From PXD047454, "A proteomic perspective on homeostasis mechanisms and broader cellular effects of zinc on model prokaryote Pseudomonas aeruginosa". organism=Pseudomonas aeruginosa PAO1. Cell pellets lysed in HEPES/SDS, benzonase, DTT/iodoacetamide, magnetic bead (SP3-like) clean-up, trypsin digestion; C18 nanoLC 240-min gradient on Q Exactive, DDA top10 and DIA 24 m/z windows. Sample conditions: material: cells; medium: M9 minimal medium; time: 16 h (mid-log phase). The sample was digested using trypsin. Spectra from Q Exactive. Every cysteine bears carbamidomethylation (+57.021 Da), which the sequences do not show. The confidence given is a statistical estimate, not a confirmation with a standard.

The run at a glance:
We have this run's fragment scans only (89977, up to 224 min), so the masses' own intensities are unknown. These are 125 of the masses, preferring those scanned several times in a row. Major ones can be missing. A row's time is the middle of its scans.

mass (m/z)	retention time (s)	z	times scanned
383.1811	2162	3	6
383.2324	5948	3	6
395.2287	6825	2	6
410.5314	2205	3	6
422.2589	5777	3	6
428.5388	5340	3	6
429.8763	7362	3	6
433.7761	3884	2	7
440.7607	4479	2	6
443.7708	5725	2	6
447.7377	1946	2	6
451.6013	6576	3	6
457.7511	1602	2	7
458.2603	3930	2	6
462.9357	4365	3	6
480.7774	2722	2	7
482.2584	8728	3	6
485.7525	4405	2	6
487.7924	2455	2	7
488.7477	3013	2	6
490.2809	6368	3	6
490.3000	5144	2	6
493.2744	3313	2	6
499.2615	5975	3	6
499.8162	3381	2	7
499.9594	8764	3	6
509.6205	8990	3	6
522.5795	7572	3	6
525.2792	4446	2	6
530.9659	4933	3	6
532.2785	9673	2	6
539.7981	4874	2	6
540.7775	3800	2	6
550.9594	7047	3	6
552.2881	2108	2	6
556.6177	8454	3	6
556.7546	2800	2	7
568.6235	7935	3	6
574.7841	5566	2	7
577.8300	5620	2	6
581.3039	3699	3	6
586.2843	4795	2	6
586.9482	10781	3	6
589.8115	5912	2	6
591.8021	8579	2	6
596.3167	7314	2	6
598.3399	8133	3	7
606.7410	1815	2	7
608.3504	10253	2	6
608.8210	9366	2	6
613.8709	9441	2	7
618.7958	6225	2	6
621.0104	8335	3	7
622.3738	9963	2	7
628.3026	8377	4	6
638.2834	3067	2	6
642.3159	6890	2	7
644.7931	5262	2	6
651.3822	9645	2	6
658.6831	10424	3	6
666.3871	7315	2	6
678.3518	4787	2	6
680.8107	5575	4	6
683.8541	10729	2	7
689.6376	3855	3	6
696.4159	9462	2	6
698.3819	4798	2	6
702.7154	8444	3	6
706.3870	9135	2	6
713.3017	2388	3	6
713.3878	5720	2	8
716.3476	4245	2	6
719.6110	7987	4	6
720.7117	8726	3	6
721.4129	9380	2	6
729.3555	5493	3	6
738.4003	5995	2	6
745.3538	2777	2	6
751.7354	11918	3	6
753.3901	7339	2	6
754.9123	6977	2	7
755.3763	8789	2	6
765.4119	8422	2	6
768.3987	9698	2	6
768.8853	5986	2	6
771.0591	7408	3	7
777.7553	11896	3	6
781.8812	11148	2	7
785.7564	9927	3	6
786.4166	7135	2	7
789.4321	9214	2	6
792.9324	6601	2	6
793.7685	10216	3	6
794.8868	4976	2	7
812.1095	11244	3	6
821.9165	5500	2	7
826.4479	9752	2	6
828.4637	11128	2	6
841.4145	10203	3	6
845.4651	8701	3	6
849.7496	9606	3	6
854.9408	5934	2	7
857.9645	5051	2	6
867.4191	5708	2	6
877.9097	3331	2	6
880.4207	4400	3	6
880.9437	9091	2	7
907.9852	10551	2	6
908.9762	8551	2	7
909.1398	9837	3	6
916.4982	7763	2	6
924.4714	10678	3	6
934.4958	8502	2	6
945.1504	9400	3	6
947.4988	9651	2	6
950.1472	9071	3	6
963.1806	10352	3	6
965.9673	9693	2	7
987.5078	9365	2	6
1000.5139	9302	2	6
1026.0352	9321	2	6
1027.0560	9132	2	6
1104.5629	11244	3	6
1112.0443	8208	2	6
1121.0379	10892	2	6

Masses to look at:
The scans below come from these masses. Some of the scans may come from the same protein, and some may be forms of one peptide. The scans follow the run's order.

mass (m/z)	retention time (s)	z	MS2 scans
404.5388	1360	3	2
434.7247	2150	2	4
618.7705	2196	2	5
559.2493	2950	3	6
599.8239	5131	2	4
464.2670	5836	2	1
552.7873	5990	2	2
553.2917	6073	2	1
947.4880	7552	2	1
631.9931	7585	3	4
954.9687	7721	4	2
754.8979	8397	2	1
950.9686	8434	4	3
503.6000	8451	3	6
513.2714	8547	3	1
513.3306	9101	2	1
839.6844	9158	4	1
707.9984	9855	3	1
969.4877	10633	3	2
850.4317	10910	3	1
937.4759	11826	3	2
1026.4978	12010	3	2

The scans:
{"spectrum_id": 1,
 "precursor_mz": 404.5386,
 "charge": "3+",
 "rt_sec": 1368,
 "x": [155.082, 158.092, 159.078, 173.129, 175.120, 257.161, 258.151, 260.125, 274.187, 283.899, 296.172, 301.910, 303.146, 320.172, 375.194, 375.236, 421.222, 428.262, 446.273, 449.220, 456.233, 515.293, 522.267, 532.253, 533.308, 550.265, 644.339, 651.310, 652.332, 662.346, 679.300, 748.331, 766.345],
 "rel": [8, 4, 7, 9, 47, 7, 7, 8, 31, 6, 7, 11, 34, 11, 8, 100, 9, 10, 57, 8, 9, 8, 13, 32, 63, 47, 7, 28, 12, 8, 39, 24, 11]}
First choice: YRETESATVR
Match confidence: 0.99
Source protein: UvrABC system protein A (uvrA, Q9HWG0)
Peak labels: y3 (375.236), y5 (533.308), y4 (446.273), y1 (175.120), b4 (550.265), b5 (679.300), b2-NH3 (303.146), b4-H2O (532.253), y2 (274.187), a5 (651.310), b6-H2O (748.331), a4 (522.267), b6 (766.345), b2 (320.172), y4-H2O (428.262), a3 (421.222), b3 (449.220), y5-H2O (515.293), internal SAT (260.125), y6 (662.346), y6-H2O (644.339), internal SA (159.078), y5-H2O(2+) (258.151), y2-NH3 (257.161), y1-NH3 (158.092)

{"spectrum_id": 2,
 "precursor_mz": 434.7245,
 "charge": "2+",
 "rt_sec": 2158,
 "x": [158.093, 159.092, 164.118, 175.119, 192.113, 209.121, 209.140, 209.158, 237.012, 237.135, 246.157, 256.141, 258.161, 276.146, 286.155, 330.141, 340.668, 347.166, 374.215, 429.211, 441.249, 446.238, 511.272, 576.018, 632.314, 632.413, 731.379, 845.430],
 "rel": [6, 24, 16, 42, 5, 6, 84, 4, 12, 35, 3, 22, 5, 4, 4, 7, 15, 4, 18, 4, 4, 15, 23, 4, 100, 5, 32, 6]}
First choice: HVWVGDR
Match confidence: 0.99
Source protein: UvrABC system protein A (uvrA, Q9HWG0)
Peak labels: y5 (632.314), a2 (209.140), y1 (175.119), b2 (237.135), y6 (731.379), Imm-W (159.092), y4 (446.238), y3-NH3 (330.141), y1-NH3 (158.093), internal VW-CO (258.161), y3 (347.166), internal VW (286.155), y4-NH3 (429.211)

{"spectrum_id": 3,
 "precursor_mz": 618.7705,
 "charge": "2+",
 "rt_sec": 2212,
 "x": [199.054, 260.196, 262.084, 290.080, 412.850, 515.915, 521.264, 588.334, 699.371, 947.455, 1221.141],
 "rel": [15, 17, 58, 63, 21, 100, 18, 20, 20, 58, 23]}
First choice: CEACQGDGVIK
Match confidence: 0.90
Source protein: UvrABC system protein A (uvrA, Q9HWG0)
Peak labels: b2 (290.080), a2 (262.084), y9 (947.455), y6 (588.334), y7-NH3 (699.371), y2 (260.196)

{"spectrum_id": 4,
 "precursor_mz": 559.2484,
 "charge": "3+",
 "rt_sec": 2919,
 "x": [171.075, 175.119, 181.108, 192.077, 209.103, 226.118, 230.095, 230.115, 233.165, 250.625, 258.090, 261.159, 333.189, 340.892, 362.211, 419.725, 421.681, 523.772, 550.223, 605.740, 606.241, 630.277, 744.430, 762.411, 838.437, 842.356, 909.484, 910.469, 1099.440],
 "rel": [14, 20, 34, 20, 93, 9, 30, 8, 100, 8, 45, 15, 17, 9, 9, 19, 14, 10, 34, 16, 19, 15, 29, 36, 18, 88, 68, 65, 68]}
First choice: FLSTQPCPDCHGTR
Match confidence: 0.90
Source protein: UvrABC system protein A (uvrA, Q9HWG0)
Peak labels: a2 (233.165), y7 (842.356), y9 (1099.440), internal PC (258.090), y9(2+) (550.223), internal PC-CO (230.095), y1 (175.119), y10-NH3(2+) M+1 (606.241), y3 (333.189), y10-NH3(2+) (605.740), y5 (630.277), b2 (261.159), y7(2+) (421.681), internal QP (226.118), internal TQ (230.115)

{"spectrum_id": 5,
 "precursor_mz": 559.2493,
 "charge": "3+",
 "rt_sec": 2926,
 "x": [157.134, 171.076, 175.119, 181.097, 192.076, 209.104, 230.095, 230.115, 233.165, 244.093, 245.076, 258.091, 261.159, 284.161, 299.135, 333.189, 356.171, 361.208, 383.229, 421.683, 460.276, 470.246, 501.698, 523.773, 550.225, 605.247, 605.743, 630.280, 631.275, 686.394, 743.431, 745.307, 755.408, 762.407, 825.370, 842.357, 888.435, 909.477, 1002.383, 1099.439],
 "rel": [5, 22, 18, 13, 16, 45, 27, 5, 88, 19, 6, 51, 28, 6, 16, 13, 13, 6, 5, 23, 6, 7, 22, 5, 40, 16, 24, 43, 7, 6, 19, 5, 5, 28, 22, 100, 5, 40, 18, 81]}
The same precursor as scan 4 and at about the same time. The peaks in common include scan 4's b2, y1, y3, y5, y7, y7(2+), y9 and y9(2+).
First choice: FLSTQPCPDCHGTR
Match confidence: 0.99
Source protein: UvrABC system protein A (uvrA, Q9HWG0)
Peak labels: y7 (842.357), a2 (233.165), y9 (1099.439), internal PC (258.091), y5 (630.280), y9(2+) (550.225), b2 (261.159), internal PC-CO (230.095), y10-NH3(2+) (605.743), y7(2+) (421.683), y8(2+) (501.698), y8 (1002.383), y1 (175.119), y10-H2O(2+) (605.247), y3 (333.189), y4 (470.246), internal TQ (230.115), y6 (745.307)

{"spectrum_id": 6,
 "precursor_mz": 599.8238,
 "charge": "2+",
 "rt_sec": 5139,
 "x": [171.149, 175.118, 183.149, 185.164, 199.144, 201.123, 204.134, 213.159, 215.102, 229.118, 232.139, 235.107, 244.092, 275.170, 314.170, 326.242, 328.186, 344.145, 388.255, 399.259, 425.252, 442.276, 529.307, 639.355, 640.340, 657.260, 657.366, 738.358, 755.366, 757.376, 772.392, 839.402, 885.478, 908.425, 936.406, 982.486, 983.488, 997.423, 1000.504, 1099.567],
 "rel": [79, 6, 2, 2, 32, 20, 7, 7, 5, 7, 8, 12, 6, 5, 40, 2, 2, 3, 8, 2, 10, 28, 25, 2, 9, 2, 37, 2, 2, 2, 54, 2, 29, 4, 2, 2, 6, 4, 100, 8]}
First choice: VVDIDQSPIGR
Match confidence: 0.99
Source protein: UvrABC system protein A (uvrA, Q9HWG0)
Peak labels: y9 (1000.504), a2 (171.149), y7 (772.392), b3 (314.170), y6 (657.366), b2 (199.144), y8 (885.478), y4 (442.276), y5 (529.307), internal DI-CO (201.123), y4-NH3 (425.252), y6-NH3 (640.340), y2 (232.139), y10 (1099.567), internal DI (229.118), y1 (175.118), internal DQ (244.092), internal VD (215.102), internal DID (344.145), y9-H2O (982.486), y6-H2O (639.355), y7-NH3 (755.366), internal VDI (328.186), b7 (757.376)

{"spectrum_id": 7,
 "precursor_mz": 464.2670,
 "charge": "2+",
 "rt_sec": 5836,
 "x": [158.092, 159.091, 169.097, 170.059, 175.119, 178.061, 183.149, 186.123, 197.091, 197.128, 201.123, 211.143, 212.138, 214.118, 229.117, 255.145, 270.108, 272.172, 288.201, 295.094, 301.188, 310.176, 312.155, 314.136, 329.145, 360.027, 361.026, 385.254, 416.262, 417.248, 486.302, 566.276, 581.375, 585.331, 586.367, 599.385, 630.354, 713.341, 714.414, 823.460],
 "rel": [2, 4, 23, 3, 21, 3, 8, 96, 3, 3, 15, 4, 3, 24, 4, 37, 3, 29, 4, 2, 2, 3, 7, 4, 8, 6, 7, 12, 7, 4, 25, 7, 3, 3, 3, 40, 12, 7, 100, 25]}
First choice: NVDLTLPR
Match confidence: 0.99
Source protein: UvrABC system protein A (uvrA, Q9HWG0)
Peak labels: y6 (714.414), a2 (186.123), y5 (599.385), y2-NH3 (255.145), y2 (272.172), y4 (486.302), b2 (214.118), y1 (175.119), internal DL-CO (201.123), y3 (385.254), internal LP-CO (183.149), b3 (329.145), internal DL (229.117), internal LP (211.143), b2-NH3 (197.091), y5-H2O (581.375), y1-NH3 (158.092)

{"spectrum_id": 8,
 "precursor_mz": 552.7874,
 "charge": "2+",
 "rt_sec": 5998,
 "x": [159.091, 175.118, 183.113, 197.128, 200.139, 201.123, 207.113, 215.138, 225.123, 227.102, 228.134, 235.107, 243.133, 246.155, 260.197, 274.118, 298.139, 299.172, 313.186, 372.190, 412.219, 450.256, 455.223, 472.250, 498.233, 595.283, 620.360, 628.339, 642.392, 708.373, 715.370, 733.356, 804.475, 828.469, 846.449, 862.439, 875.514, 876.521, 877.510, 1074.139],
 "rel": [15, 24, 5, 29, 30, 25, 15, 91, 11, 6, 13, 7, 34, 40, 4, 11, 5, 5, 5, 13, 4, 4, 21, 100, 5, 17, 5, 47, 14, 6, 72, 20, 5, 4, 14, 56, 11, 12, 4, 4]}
First choice: ELFSGVPEAR
Match confidence: 0.99
Source protein: UvrABC system protein A (uvrA, Q9HWG0)
Peak labels: y4 (472.250), a2 (215.138), y7 (715.370), y8 (862.439), y6 (628.339), y2 (246.155), b2 (243.133), internal VP (197.128), y1 (175.118), y4-NH3 (455.223), internal FS-CO (207.113), b3-H2O (372.190), b2-H2O (225.123), internal FS (235.107), internal PE (227.102), internal PEA (298.139)

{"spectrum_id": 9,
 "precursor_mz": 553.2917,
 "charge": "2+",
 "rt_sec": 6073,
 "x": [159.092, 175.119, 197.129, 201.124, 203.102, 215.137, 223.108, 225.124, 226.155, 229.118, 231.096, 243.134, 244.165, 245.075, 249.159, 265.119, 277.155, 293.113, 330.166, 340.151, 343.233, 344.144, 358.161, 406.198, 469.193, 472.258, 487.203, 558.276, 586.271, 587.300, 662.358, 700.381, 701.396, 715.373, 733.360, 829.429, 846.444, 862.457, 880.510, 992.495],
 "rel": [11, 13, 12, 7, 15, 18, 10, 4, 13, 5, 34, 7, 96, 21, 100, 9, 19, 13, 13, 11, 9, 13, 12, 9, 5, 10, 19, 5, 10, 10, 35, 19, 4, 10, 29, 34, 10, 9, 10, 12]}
First choice: LYELDEVPK
Match confidence: 0.99
Source protein: UvrABC system protein A (uvrA, Q9HWG0)
Peak labels: a2 (249.159), y2 (244.165), y7 (829.429), internal DE (245.075), y6 (700.381), b2 (277.155), internal ELDE (487.203), internal EL-CO (215.137), internal DEV (344.144), y2-H2O (226.155), internal YE (293.113), internal ELD (358.161), y8 (992.495), internal VP (197.129), internal ELD-H2O (340.151), y5 (587.300), y3 (343.233), internal YE-CO (265.119), b3 (406.198), internal LD-CO (201.124), internal EL (243.134), internal LD (229.118), internal EL-H2O (225.124)

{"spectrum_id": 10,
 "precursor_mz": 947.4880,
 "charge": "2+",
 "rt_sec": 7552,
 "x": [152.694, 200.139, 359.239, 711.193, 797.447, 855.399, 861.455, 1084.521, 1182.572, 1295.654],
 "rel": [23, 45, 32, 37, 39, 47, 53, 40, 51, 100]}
First choice: NLGNTVIVVEHDEDAIR
Match confidence: 0.90
Source protein: UvrABC system protein A (uvrA, Q9HWG0)
Peak labels: y11 (1295.654), y10 (1182.572), y7 (855.399), a2 (200.139), y3 (359.239)

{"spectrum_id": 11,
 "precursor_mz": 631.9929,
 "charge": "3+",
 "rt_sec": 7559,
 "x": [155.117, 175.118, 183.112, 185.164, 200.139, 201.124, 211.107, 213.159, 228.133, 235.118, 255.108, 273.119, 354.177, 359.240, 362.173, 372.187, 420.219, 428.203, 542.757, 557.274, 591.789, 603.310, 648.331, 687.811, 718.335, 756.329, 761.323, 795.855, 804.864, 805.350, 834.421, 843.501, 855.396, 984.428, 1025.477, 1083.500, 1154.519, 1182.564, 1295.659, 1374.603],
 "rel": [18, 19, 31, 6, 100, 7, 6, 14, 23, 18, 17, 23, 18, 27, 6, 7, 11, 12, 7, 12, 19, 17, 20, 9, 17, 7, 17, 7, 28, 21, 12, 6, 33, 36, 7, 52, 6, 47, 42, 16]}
Same neutral mass as scan 10, in a different charge state and at about the same time. The peaks in common include that scan's y3, y7, y10 and y11.
First choice: NLGNTVIVVEHDEDAIR
Match confidence: 0.99
Source protein: UvrABC system protein A (uvrA, Q9HWG0)
Peak labels: a2 (200.139), y9 (1083.500), y10 (1182.564), y11 (1295.659), y8 (984.428), y7 (855.396), internal TV-H2O (183.112), y3 (359.240), b2 (228.133), internal GNT (273.119), y11(2+) (648.331), y1 (175.118), y10(2+) (591.789), internal GNT-H2O (255.108), y5 (603.310), y6 (718.335), internal VI (213.159), y7(2+) (428.203), internal TV (201.124), internal GNTV (372.187), b2-NH3 (211.107), internal VI-CO (185.164)

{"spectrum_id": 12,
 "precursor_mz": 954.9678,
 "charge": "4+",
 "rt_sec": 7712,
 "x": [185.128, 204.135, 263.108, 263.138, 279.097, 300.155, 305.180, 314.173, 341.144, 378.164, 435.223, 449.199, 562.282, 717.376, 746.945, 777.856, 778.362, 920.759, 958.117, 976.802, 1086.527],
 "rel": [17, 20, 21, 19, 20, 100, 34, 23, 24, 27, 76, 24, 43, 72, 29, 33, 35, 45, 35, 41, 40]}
First choice: LADYVVDIGPGAGVHGGQVVAEGTPDQVM[+15.9949]NHPDSLTGK
Match confidence: 0.60
Source protein: UvrABC system protein A (uvrA, Q9HWG0), if the peptide is right
Peak labels: b3 (300.155), y7 (717.376), b5 (562.282), y30(3+) (976.802), y14(2+) M+1 (778.362), y3 (305.180), y14(2+) (777.856), internal DYV (378.164), internal ADYV (449.199), internal PDQ (341.144), internal VVD (314.173), y2 (204.135), internal DY (279.097), internal YV (263.138), b2 (185.128)

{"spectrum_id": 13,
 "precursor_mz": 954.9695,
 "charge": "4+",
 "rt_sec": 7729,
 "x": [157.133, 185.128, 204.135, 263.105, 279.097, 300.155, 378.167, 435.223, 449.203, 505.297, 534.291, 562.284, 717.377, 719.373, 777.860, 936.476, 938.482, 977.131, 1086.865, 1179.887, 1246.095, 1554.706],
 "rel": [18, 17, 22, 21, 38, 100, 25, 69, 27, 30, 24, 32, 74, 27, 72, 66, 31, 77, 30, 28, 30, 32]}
First choice: LADYVVDIGPGAGVHGGQVVAEGTPDQVM[+15.9949]NHPDSLTGK
Match confidence: 0.60
Source protein: UvrABC system protein A (uvrA, Q9HWG0), if the peptide is right
Peak labels: b3 (300.155), y7 (717.377), y14(2+) (777.860), internal DY (279.097), b5 (562.284), y14 (1554.706), y5 (505.297), internal ADYV (449.203), internal DYV (378.167), a5 (534.291), y2 (204.135), a2 (157.133), b2 (185.128)

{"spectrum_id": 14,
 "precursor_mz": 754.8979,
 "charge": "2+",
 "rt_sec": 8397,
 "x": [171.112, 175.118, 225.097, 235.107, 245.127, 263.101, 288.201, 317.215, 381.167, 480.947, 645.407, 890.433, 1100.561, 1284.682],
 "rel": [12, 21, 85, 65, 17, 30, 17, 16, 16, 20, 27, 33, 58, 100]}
First choice: SHPFEGILPNLER
Match confidence: 0.60
Source protein: UvrABC system protein A (uvrA, Q9HWG0), if the peptide is right
Peak labels: y11 (1284.682), b2 (225.097), y1 (175.118)

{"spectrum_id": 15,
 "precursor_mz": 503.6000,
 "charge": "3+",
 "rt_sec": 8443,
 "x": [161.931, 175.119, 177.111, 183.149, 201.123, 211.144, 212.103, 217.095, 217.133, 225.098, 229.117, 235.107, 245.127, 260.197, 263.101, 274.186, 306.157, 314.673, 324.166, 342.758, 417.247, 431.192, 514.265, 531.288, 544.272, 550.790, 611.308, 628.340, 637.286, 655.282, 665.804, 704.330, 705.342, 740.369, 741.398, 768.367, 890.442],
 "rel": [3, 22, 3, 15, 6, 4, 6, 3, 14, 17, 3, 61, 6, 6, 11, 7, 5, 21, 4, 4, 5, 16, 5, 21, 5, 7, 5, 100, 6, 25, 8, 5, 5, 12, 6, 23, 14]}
First choice: SHPFEGILPNLER
Match confidence: 0.99
Source protein: UvrABC system protein A (uvrA, Q9HWG0)
Peak labels: y5 (628.340), b6 (655.282), b7 (768.367), y1 (175.119), y5(2+) (314.673), y4 (531.288), b2 (225.098), internal PFEG (431.192), internal LP-CO (183.149), internal PF-CO (217.133), a7 (740.369), internal PN (212.103), internal PF (245.127), y5-NH3(2+) (306.157), y5-NH3 (611.308), y3 (417.247), internal PFEGI (544.272), y4-NH3 (514.265), internal LP (211.144)

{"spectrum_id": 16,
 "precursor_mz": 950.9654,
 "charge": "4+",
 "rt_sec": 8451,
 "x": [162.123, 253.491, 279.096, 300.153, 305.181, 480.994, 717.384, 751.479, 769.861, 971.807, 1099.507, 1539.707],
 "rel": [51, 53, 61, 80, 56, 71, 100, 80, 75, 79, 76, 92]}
First choice: LADYVVDIGPGAGVHGGQVVAEGTPDQVMNHPDSLTGK
Match confidence: 0.60
Source protein: UvrABC system protein A (uvrA, Q9HWG0), if the peptide is right
Peak labels: y7 (717.384), b3 (300.153), y10 (1099.507), y14(2+) (769.861), internal DY (279.096), y3 (305.181)

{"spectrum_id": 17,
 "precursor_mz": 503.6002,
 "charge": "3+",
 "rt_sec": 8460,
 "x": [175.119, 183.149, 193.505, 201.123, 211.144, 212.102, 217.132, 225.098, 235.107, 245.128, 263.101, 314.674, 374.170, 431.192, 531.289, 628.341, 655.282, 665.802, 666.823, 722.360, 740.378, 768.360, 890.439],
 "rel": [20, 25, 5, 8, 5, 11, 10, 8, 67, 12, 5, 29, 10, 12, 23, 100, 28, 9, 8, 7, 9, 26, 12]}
Same precursor as scan 15 and at about the same time. Recurring here: scan 15's b2, b6, b7, y1, y4, y5 and y5(2+).
First choice: SHPFEGILPNLER
Match confidence: 0.99
Source protein: UvrABC system protein A (uvrA, Q9HWG0)
Peak labels: y5 (628.341), y5(2+) (314.674), b6 (655.282), b7 (768.360), internal LP-CO (183.149), y4 (531.289), y1 (175.119), internal PFEG (431.192), internal PF (245.128), internal PN (212.102), internal PFE (374.170), internal PF-CO (217.132), b2 (225.098), internal LP (211.144)

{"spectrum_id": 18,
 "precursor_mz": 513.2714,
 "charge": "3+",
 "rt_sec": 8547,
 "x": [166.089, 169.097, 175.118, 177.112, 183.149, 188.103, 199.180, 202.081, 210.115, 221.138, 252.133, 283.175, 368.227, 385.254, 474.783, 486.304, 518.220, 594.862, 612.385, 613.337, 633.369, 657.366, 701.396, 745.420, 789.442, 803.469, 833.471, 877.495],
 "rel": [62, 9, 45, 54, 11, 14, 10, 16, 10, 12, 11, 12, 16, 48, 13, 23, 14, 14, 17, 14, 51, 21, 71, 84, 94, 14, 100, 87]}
First choice: SNPATYTGLFTPIR
Match confidence: 0.90
Source protein: UvrABC system protein A (uvrA, Q9HWG0)
Peak labels: y5 (633.369), y3 (385.254), y1 (175.118), y4 (486.304), y3-NH3 (368.227), b2 (202.081), y7 (803.469)

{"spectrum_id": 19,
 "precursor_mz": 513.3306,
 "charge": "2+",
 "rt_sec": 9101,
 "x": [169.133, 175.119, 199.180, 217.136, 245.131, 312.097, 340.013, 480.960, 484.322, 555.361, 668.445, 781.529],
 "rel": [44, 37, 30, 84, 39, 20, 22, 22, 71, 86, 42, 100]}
First choice: LMLLAPVIR
Match confidence: 0.99
Source protein: UvrABC system protein A (uvrA, Q9HWG0)
Peak labels: y7 (781.529), y5 (555.361), a2 (217.136), y4 (484.322), y6 (668.445), b2 (245.131), y1 (175.119)

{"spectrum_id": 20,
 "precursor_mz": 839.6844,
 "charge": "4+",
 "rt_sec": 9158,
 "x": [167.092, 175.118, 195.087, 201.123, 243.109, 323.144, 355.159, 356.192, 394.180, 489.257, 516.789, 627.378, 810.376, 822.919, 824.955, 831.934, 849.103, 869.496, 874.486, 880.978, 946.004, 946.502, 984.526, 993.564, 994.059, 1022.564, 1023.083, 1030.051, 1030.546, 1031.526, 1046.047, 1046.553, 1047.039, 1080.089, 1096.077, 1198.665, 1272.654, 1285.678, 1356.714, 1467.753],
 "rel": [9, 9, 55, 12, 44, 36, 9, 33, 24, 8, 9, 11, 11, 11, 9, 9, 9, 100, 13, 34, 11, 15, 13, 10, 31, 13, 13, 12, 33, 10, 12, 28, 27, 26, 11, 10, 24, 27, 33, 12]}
First choice: GGQIIANGTPEQVAEMPQSHTGHFLKPLLER
Match confidence: 0.60
Source protein: UvrABC system protein A (uvrA, Q9HWG0), if the peptide is right
Peak labels: b3 (243.109), b4 (356.192), y18(2+) M+1 (1046.553), y22(2+) (1272.654), y16(2+) M+1 (946.502), y18(2+) (1046.047), y16(2+) (946.004), y5 (627.378), y1 (175.118)

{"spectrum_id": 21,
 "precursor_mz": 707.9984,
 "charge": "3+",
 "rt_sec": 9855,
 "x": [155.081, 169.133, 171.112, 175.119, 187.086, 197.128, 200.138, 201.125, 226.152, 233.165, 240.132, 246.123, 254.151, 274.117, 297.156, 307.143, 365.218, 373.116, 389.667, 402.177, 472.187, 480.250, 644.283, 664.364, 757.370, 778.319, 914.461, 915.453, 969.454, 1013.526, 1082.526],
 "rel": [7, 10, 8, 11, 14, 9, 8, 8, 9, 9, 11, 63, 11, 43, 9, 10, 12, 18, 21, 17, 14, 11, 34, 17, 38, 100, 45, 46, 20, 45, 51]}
First choice: VEMHFLPDIYVPCDVCK
Match confidence: 0.90
Source protein: UvrABC system protein A (uvrA, Q9HWG0)
Peak labels: y6 (778.319), b9 (1082.526), b6 (757.370), b5 (644.283), y6(2+) (389.667), b8 (969.454), internal PCD (373.116), internal VPCD (472.187), y2 (307.143), a2 (201.125)
Probably mixed in: SWQVSYALDFAK, 2+, precursor 707.85. Ions: b2 (274.117), y3 (365.218), b3 (402.177), y6 (664.364), y8 (914.461), y9 (1013.526)

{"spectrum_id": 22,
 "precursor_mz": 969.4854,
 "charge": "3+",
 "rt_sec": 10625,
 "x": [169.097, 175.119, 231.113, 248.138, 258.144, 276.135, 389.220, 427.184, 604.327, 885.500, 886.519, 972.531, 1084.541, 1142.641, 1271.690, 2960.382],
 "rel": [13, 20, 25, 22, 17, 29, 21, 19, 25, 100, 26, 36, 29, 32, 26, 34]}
First choice: QFLSMMEKPDVDTIEGLSPAISIEQK
Match confidence: 0.90
Source protein: UvrABC system protein A (uvrA, Q9HWG0)
Peak labels: y8 (885.500), y9 (972.531), y11 (1142.641), b2 (276.135), y12 (1271.690), y5 (604.327), a2 (248.138), b3 (389.220), internal PDVD (427.184), y2-NH3 (258.144), internal PA (169.097)

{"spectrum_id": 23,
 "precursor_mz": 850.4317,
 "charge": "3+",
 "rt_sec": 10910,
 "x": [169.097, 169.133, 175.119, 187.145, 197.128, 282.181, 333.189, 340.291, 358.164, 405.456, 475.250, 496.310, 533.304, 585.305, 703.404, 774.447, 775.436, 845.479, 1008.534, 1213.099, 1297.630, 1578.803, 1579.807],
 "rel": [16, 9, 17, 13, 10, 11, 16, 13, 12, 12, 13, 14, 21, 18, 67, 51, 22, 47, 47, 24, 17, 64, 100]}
First choice: TLPAITAMPVGEACEYAAGLSLTGR
Match confidence: 0.90
Source protein: UvrABC system protein A (uvrA, Q9HWG0)
Peak labels: y7 (703.404), y8 (774.447), y9 (845.479), y10 (1008.534), y5 (533.304), internal PAITAM (585.305), y1 (175.119), y12 (1297.630), y3 (333.189), internal PA (169.097), b5 (496.310), a2 (187.145), internal LPA (282.181), b2-H2O (197.128)

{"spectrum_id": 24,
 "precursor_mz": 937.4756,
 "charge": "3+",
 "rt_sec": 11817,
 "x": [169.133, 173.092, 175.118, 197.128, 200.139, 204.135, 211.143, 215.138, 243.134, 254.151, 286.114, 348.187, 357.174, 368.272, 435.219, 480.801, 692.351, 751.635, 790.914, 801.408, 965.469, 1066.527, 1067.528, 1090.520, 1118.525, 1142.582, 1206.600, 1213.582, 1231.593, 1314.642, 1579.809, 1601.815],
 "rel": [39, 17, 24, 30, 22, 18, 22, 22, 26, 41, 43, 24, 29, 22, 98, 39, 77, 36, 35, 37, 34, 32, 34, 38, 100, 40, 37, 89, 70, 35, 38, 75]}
First choice: GNNLQNVNLEIPVGLFTCITGVSGSGK + a sodium ion in place of a proton (+21.982 Da) (site open)
Match confidence: 0.40
Source protein: UvrABC system protein A (uvrA, Q9HWG0), if the peptide is right
Peak labels: b10 (1118.525), y5 (435.219), y12 (1213.582), y8 (692.351), b11 (1231.593), b3 (286.114), internal PVG (254.151), y22(2+) (1142.582), internal PV-CO (169.133), a10 (1090.520), y16 (1579.809), y23(2+) (1206.600), y11 M+1 (1067.528), y10 (965.469), y11 (1066.527), internal PV (197.128), y4 (348.187), internal IP (211.143), internal IT (215.138), y2 (204.135)

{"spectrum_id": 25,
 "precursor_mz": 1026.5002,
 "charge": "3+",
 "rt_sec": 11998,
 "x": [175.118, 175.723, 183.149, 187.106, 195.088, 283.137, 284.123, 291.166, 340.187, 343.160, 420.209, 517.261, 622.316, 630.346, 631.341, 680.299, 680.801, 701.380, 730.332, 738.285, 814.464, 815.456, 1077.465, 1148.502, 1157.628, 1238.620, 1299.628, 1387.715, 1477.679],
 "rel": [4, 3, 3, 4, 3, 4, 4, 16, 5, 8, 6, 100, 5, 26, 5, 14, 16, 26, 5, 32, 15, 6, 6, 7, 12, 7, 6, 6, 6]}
First choice: CPDHDIPLEAQTVSQMVDQVLALPEGSK
Match confidence: 0.90
Source protein: UvrABC system protein A (uvrA, Q9HWG0)
Peak labels: y5 (517.261), b6 (738.285), y7 (701.380), y6 (630.346), b12-NH3(2+) (680.801), y3 (291.166), y8 (814.464), b12-H2O(2+) (680.299), internal VDQ (343.160), b10 (1148.502), y4 (420.209), b9 (1077.465), b13-NH3(2+) (730.332), internal PLE (340.187), internal VS (187.106), internal PEG (284.123)

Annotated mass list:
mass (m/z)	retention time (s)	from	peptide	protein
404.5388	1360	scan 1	YRETESATVR	uvrA
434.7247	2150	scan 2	HVWVGDR	uvrA
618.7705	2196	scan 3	CEACQGDGVIK	uvrA
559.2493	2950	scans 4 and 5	FLSTQPCPDCHGTR	uvrA
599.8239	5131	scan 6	VVDIDQSPIGR	uvrA
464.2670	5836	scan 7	NVDLTLPR	uvrA
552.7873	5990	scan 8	ELFSGVPEAR	uvrA
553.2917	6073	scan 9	LYELDEVPK	uvrA
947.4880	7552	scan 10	NLGNTVIVVEHDEDAIR	uvrA
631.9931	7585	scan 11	NLGNTVIVVEHDEDAIR	uvrA
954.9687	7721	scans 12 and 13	LADYVVDIGPGAGVHGGQVVAEGTPDQVM[+15.9949]NHPDSLTGK (uncertain)	uvrA, if the peptide is right
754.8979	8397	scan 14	SHPFEGILPNLER (uncertain)	uvrA, if the peptide is right
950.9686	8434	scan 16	LADYVVDIGPGAGVHGGQVVAEGTPDQVMNHPDSLTGK (uncertain)	uvrA, if the peptide is right
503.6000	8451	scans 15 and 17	SHPFEGILPNLER	uvrA
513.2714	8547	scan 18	SNPATYTGLFTPIR	uvrA
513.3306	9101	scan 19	LMLLAPVIR	uvrA
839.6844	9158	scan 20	GGQIIANGTPEQVAEMPQSHTGHFLKPLLER (uncertain)	uvrA, if the peptide is right
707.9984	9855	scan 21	VEMHFLPDIYVPCDVCK	uvrA
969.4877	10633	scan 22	QFLSMMEKPDVDTIEGLSPAISIEQK	uvrA
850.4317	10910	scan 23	TLPAITAMPVGEACEYAAGLSLTGR	uvrA
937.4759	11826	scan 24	GNNLQNVNLEIPVGLFTCITGVSGSGK with a sodium ion in place of a proton (+21.982 Da); the site is not settled (only a guess)	uvrA, if the peptide is right
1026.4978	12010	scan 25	CPDHDIPLEAQTVSQMVDQVLALPEGSK	uvrA

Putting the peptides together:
- Scans 1, 2, 3, 4, 5, 6, 7, 8, 9, 10, 11, 15, 17, 18, 19, 21, 22, 23 and 25: 16 peptides of UvrABC system protein A (uvrA, Q9HWG0). These scans cover residues 16-23, 63-88, 120-156, 183-191, 371-383, 385-394, 400-413, 420-451, 536-552, 685-695, 699-722 and 740-767 of its 945 residues. Scans 12, 13, 14, 16, 20 and 24 may belong here too.